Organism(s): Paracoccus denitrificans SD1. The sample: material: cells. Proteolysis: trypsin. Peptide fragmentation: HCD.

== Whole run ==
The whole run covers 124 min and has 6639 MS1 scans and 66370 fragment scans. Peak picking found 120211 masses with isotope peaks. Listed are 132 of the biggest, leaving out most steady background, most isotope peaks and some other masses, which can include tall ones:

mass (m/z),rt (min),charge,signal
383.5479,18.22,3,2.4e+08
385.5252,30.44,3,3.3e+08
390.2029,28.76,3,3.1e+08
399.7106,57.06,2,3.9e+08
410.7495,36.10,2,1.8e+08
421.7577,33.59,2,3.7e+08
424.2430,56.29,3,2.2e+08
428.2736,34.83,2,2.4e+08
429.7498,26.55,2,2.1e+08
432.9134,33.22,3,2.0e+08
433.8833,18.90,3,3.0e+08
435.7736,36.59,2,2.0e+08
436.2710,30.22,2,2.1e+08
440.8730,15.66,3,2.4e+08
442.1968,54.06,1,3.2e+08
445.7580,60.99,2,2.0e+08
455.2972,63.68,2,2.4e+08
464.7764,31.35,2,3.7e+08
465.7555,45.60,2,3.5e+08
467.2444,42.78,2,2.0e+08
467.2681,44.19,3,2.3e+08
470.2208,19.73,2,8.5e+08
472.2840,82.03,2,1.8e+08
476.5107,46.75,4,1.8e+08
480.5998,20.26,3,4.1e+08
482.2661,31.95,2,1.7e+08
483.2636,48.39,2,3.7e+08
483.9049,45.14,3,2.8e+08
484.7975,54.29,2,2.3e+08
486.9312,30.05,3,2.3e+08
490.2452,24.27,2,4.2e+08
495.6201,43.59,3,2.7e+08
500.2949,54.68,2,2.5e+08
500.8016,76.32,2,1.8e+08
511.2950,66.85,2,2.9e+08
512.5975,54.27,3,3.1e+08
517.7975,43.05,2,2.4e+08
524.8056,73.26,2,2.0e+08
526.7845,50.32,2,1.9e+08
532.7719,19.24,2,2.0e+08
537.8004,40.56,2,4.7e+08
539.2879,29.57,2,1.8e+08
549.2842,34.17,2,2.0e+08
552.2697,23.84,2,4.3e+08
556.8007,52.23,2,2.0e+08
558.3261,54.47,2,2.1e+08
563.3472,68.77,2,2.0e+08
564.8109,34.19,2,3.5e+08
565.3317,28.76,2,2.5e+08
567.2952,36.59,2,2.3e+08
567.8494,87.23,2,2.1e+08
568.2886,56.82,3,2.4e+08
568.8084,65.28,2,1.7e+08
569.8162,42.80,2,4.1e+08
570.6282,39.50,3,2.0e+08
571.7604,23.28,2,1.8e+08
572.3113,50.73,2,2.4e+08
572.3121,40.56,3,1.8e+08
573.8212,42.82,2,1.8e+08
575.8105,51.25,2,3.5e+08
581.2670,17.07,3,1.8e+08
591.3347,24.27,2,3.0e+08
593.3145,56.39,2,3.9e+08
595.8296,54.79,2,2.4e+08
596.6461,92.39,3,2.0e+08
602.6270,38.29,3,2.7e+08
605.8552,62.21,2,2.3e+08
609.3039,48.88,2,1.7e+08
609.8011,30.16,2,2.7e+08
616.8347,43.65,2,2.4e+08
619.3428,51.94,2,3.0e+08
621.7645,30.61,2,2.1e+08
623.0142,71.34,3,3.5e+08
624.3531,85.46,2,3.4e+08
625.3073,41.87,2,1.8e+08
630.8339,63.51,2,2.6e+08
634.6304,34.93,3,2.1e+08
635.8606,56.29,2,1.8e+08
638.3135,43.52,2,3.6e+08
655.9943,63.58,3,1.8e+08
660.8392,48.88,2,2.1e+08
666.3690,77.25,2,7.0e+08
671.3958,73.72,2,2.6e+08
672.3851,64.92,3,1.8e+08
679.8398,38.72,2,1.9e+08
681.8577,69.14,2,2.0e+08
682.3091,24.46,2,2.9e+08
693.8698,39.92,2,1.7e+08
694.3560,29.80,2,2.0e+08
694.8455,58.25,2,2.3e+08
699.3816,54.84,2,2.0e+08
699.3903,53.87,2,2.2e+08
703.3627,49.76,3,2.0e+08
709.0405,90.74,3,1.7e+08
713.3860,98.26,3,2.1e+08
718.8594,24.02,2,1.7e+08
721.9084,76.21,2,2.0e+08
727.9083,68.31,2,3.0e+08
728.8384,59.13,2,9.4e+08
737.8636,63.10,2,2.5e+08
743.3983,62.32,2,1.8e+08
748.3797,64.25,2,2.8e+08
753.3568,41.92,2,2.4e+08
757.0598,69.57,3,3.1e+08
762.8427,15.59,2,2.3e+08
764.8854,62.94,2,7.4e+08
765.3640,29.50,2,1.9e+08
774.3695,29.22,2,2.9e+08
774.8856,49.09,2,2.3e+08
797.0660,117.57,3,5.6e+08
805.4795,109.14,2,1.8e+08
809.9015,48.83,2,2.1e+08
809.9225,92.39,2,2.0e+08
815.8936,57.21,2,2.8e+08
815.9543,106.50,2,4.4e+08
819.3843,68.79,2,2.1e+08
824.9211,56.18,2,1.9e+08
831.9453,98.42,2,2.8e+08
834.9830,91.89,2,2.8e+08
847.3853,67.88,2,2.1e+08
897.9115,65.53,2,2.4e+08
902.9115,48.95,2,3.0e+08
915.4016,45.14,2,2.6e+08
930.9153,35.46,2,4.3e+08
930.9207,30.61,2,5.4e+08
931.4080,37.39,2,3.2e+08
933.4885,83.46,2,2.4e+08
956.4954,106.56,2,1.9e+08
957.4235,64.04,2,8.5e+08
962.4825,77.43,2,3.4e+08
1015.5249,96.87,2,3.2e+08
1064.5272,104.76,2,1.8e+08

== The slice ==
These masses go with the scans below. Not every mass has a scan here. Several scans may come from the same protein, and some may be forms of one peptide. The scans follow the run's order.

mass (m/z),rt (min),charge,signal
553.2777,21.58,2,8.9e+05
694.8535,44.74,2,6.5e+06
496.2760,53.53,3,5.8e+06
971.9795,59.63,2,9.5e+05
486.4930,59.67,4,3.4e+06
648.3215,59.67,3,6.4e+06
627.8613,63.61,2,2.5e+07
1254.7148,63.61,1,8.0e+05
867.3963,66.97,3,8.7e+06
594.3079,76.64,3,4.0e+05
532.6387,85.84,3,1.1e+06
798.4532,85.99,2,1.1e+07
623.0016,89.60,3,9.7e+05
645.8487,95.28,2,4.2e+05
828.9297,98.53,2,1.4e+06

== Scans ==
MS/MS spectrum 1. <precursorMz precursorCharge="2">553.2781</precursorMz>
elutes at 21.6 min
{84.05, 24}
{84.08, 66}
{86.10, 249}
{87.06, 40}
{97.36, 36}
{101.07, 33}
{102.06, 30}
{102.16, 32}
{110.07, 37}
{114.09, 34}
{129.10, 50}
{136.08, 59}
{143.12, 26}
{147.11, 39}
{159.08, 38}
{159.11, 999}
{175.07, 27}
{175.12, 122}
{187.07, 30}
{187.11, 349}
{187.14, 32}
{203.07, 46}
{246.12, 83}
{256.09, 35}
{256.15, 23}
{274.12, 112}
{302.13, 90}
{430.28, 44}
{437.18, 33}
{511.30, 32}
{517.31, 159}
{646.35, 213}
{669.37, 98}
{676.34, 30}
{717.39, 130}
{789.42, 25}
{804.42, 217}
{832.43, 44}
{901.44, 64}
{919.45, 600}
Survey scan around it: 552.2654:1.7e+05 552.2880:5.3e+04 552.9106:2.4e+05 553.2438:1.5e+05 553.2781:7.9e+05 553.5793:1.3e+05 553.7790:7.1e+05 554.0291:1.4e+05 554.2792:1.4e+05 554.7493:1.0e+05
Call: SVDSAESAALR (99%)
Peak assignments:
175.12	y1
430.28	y4
517.31	y5
646.35	y6
717.39	y7
804.42	y8
919.45	y9
187.11	b2
302.13	b3
901.44	y9-H2O
159.11	a2
159.08	SA internal
175.07	DS-CO internal
203.07	DS internal
84.05	Imm-E-H2O
86.10	Imm-L/I
102.06	Imm-E

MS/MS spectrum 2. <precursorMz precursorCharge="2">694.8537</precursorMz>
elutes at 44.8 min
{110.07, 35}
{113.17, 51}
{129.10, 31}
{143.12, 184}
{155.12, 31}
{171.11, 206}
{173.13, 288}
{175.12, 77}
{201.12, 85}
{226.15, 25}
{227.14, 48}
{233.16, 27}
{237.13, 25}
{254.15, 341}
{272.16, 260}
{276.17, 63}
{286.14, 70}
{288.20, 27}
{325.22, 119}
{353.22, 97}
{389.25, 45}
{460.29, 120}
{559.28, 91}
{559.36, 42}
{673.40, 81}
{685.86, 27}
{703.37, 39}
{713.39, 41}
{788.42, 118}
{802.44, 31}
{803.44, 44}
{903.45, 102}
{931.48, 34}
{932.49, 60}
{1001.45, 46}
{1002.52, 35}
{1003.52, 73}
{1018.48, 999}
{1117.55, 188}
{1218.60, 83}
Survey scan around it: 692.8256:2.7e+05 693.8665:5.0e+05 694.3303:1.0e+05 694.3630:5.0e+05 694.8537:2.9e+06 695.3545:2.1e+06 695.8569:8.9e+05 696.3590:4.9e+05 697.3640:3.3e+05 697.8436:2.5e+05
Call: RMTPDAEAAIASR (55%)
Peak assignments:
175.12	y1
788.42	y8
903.45	y9
685.86	precursor-H2O++

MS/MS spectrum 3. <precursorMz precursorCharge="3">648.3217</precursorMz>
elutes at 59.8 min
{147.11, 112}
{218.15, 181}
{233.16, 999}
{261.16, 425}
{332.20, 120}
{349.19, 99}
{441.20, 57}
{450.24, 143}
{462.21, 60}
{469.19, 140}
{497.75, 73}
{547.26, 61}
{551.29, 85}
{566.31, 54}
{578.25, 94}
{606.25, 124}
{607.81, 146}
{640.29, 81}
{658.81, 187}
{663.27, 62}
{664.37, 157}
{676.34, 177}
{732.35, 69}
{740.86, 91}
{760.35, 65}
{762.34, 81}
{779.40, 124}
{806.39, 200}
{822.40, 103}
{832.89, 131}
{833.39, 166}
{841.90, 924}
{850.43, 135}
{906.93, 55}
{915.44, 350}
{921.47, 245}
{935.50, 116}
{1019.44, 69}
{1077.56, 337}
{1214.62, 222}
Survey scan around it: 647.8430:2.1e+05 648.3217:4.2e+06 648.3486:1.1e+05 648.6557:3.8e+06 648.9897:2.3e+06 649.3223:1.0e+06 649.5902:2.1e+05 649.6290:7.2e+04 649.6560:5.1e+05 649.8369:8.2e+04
Call: LFAMEHHGVAADLTTMAK (99%)
Peak assignments:
147.11	y1
218.15	y2
349.19	y3
450.24	y4
551.29	y5
664.37	y6
779.40	y7
850.43	y8
921.47	y9
1077.56	y11
1214.62	y12
607.81	y12++
676.34	y13++
740.86	y14++
806.39	y15++
841.90	y16++
915.44	y17++
261.16	b2
332.20	b3
462.21	b8++
547.26	b10++
640.29	b12++
732.35	y14-NH3++
832.89	y16-H2O++
906.93	y17-NH3++
233.16	a2
469.19	AMEH internal
833.39	y16-H2O++ iso1

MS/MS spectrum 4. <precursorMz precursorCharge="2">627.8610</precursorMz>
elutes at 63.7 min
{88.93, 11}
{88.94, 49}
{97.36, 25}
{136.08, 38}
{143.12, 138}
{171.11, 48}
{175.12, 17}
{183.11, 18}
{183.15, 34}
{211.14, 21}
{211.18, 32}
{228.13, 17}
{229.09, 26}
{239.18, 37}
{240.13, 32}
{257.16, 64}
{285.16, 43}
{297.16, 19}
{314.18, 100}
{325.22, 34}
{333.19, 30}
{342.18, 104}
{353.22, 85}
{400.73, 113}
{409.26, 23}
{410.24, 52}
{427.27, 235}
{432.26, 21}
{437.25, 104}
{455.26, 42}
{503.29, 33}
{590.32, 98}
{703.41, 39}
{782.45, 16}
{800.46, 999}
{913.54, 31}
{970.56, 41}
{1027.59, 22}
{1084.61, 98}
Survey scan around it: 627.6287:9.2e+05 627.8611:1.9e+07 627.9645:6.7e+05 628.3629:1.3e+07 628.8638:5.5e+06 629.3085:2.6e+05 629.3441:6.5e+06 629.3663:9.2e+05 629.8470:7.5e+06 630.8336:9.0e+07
Call: GLGGGLPISAVTGR (99%)
Peak assignments:
175.12	y1
333.19	y3
432.26	y4
503.29	y5
590.32	y6
703.41	y7
800.46	y8
400.73	y8++
913.54	y9
970.56	y10
1027.59	y11
1084.61	y12
171.11	b2
228.13	b3
285.16	b4
342.18	b5
455.26	b6
782.45	y8-H2O
437.25	b6-H2O
143.12	a2
257.16	a4
314.18	a5
427.27	a6
183.15	LP-CO internal
211.14	LP internal

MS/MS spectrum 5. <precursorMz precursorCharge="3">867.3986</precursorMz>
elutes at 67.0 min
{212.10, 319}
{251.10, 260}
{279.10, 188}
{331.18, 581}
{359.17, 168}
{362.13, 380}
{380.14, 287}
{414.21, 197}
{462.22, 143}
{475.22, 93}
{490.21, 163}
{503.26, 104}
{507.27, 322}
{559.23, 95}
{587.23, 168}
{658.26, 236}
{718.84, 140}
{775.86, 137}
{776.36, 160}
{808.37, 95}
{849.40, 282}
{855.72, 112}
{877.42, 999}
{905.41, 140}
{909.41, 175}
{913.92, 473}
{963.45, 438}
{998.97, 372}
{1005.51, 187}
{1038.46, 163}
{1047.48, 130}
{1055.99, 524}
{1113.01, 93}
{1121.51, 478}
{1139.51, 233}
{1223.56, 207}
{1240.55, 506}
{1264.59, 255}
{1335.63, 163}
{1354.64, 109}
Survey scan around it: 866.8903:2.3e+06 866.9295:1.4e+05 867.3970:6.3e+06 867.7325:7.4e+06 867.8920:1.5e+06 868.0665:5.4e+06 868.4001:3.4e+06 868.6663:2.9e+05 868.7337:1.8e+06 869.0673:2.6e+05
Call: GPGFMNAVEFNTAGSDKPSADFANR (99%)
Peak assignments:
507.27	y4
877.42	y8
1005.51	y9
503.26	y9++
1264.59	y12
1335.63	y13
718.84	y14++
775.86	y15++
849.40	y16++
913.92	y17++
963.45	y18++
998.97	y19++
1055.99	y20++
1121.51	y21++
1223.56	y23++
212.10	b3
359.17	b4
490.21	b5
905.41	y17-NH3++
1113.01	y21-NH3++
587.23	b6-NH3
658.26	b7-NH3
1038.46	b21-H2O++
331.18	a4
462.22	a5
776.36	y15++ iso1

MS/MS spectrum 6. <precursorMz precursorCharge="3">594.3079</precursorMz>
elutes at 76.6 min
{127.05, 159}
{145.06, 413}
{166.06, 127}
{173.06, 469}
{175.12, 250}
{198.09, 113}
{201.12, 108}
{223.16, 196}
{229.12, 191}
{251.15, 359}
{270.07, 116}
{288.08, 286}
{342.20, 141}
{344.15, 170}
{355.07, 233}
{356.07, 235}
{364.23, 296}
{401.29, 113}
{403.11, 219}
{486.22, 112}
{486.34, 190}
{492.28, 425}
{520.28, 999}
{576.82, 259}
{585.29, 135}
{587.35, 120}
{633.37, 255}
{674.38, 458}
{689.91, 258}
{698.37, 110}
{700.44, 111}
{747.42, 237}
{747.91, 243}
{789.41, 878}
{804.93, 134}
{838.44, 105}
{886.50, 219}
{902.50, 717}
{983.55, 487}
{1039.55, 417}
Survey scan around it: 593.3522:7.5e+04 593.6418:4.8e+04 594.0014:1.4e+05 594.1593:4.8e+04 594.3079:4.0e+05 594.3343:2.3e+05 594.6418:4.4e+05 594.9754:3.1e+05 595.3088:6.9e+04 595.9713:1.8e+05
Call: no reliable match
Some peaks fit a peptide that may have been co-isolated: VAAEDVLVPGEDVVIVR, charge 3, m/z 594.00; its peaks: y1 175.12, b5 486.22, y4 486.34, b6 585.29, b7 698.37, y6 700.44, y8 886.50, y9 983.55

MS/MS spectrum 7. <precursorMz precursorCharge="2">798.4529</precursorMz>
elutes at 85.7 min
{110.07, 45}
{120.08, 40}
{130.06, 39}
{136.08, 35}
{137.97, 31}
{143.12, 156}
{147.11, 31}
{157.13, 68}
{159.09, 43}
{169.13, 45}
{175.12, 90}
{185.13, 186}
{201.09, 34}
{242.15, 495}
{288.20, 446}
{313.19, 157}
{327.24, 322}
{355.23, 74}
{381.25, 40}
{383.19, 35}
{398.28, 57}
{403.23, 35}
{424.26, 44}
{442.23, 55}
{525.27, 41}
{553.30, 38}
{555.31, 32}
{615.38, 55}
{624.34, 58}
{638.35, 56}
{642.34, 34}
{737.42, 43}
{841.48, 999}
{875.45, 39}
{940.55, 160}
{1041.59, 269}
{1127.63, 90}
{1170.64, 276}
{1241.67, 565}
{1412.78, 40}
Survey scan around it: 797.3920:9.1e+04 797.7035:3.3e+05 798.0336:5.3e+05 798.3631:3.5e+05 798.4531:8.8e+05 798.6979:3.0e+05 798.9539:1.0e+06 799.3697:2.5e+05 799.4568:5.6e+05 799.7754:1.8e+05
Call: LAGIAETVPEIVDIR (99%)
Peak assignments:
175.12	y1
288.20	y2
403.23	y3
615.38	y5
841.48	y7
940.55	y8
1041.59	y9
1170.64	y10
1241.67	y11
185.13	b2
242.15	b3
355.23	b4
555.31	b6
638.35	b7-H2O
737.42	b8-H2O
157.13	a2
327.24	a4
201.09	AE internal
313.19	AGIA internal

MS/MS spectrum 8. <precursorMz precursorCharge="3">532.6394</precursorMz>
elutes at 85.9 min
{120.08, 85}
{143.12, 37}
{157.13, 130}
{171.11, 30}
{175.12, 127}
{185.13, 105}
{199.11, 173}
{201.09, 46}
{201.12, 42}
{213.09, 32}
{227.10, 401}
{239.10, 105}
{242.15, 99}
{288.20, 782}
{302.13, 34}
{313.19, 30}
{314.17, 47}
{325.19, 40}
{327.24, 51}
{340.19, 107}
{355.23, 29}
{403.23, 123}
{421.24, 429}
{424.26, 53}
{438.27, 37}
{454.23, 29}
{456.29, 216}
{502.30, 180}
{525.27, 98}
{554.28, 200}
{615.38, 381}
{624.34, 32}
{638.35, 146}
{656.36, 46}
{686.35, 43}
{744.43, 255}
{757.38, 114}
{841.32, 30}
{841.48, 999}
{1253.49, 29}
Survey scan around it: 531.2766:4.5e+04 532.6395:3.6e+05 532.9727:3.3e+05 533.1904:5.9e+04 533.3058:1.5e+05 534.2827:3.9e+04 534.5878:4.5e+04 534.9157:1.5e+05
Same neutral mass as scan 7, in a different charge state and at about the same time. Shared peaks include scan 7's b2, b3, b4, y1, y2, y3, y5 and y7.
Call: LAGIAETVPEIVDIR (99%)
Peak assignments:
175.12	y1
288.20	y2
403.23	y3
502.30	y4
615.38	y5
744.43	y6
841.48	y7
421.24	y7++
185.13	b2
242.15	b3
355.23	b4
656.36	b7
638.35	b7-H2O
157.13	a2
327.24	a4
143.12	GI-CO internal
171.11	GI internal
199.11	PE-CO internal
201.09	AE internal
201.12	TV internal
227.10	PE internal
302.13	AET internal
313.19	AGIA internal
314.17	IAE internal
340.19	PEI internal
554.28	PEIVD internal

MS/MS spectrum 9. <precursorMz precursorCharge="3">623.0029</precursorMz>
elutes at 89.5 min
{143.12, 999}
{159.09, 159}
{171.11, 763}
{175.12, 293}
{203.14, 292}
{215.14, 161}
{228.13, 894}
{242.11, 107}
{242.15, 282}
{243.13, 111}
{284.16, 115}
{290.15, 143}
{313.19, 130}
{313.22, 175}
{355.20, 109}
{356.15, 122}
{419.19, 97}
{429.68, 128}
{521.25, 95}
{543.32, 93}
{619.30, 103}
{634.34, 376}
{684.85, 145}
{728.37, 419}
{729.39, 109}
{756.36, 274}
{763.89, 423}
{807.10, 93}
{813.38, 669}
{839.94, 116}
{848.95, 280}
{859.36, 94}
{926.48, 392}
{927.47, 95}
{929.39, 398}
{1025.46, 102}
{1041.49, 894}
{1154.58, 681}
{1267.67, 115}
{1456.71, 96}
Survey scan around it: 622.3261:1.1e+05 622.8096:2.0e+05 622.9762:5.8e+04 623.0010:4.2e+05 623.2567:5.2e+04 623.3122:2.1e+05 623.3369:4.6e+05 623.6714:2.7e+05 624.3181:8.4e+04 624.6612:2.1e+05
Call: VAGLASTLIDLGHTVEDR (99%)
Peak assignments:
175.12	y1
290.15	y2
419.19	y3
619.30	y5
756.36	y6
813.38	y7
1041.49	y9
521.25	y9++
1154.58	y10
1267.67	y11
634.34	y11++
684.85	y12++
728.37	y13++
763.89	y14++
848.95	y16++
171.11	b2
228.13	b3
839.94	y16-H2O++
143.12	a2
215.14	TL internal
242.15	AGL internal
313.19	AGLA internal

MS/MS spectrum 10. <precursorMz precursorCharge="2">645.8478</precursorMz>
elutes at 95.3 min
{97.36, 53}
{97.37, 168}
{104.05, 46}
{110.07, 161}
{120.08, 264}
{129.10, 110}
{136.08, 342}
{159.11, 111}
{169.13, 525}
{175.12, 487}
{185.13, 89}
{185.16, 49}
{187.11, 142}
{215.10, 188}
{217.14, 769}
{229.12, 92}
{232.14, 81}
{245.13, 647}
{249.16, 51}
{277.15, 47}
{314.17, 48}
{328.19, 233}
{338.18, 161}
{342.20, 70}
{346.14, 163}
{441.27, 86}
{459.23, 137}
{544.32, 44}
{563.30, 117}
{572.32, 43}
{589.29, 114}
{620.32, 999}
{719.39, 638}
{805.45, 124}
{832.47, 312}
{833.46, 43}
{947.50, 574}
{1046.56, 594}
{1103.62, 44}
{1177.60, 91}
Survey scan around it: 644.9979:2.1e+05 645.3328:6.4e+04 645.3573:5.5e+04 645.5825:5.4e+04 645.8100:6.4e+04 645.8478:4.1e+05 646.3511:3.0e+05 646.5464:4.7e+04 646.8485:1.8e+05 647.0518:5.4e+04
Call: LMVDLVGSLMGR (99%)
Peak assignments:
175.12	y1
232.14	y2
563.30	y5
620.32	y6
719.39	y7
832.47	y8
947.50	y9
1046.56	y10
245.13	b2
459.23	b4
572.32	b5
217.14	a2
544.32	a5
187.11	VD-CO internal
215.10	VD internal
229.12	DL internal
328.19	VDL internal
346.14	MVD internal
104.05	Imm-M

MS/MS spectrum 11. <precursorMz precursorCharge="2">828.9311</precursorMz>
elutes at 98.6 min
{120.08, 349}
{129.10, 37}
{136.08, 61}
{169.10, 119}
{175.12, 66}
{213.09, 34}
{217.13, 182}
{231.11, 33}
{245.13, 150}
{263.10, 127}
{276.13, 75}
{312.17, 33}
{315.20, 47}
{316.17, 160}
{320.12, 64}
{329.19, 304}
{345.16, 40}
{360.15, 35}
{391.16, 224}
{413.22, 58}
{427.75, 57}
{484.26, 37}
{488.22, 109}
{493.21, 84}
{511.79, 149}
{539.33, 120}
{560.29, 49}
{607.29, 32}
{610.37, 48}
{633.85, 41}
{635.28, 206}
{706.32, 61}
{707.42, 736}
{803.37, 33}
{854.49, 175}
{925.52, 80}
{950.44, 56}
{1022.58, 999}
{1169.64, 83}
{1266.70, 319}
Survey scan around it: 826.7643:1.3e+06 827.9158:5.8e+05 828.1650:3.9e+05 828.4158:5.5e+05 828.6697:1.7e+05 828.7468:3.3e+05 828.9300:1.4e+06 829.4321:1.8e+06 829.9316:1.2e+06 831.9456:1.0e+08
Call: AGFDPFPAFPAPIPGR (99%)
Peak assignments:
175.12	y1
329.19	y3
539.33	y5
610.37	y6
707.42	y7
854.49	y8
427.75	y8++
925.52	y9
1022.58	y10
511.79	y10++
1169.64	y11
1266.70	y12
633.85	y12++
276.13	b3
391.16	b4
488.22	b5
635.28	b6
803.37	b8
950.44	b9
312.17	y3-NH3
607.29	a6
169.10	PA internal
213.09	DP internal
217.13	PF-CO internal
245.13	PF internal
263.10	FD internal
316.17	FPA internal
320.12	GFD internal
360.15	FDP internal
413.22	PFPA internal
484.26	PAFPA internal
560.29	PFPAF internal
120.08	Imm-F

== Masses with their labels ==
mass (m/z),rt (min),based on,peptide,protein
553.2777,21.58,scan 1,SVDSAESAALR,Arginase (A1B3P5)
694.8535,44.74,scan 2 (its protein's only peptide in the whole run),RMTPDAEAAIASR (uncertain),"D-glycerate dehydrogenase (A0A533I956), if the peptide is right (rests on one peptide)"
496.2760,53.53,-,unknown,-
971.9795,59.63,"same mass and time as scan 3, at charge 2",LFAMEHHGVAADLTTMAK,4-aminobutyrate aminotransferase apoenzyme (A1B4I5)
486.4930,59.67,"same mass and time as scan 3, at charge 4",LFAMEHHGVAADLTTMAK,4-aminobutyrate aminotransferase apoenzyme (A1B4I5)
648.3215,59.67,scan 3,LFAMEHHGVAADLTTMAK,4-aminobutyrate aminotransferase apoenzyme (A1B4I5)
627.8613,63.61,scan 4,GLGGGLPISAVTGR,4-aminobutyrate aminotransferase apoenzyme (A1B4I5)
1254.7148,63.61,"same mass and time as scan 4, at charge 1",GLGGGLPISAVTGR,4-aminobutyrate aminotransferase apoenzyme (A1B4I5)
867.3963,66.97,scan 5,GPGFMNAVEFNTAGSDKPSADFANR,4-aminobutyrate aminotransferase apoenzyme (A1B4I5)
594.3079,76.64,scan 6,unknown,-
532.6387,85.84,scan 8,LAGIAETVPEIVDIR,4-aminobutyrate aminotransferase apoenzyme (A1B4I5)
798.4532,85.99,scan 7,LAGIAETVPEIVDIR,4-aminobutyrate aminotransferase apoenzyme (A1B4I5)
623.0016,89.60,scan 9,VAGLASTLIDLGHTVEDR,Arginase (A1B3P5)
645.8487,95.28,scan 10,LMVDLVGSLMGR,Arginase (A1B3P5)
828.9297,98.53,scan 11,AGFDPFPAFPAPIPGR,Arginase (A1B3P5)

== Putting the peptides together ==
- Scans 1, 9, 10 and 11: 4 peptides of Arginase (Pden_2047, A1B3P5). These scans cover residues 29-46, 152-167, 176-186 and 285-296 of its 306 residues.
- Scans 3, 4, 5, 7 and 8: 4 peptides of 4-aminobutyrate aminotransferase apoenzyme (Pden_2338, A1B4I5). These scans cover residues 248-279 and 332-371 of its 422 residues.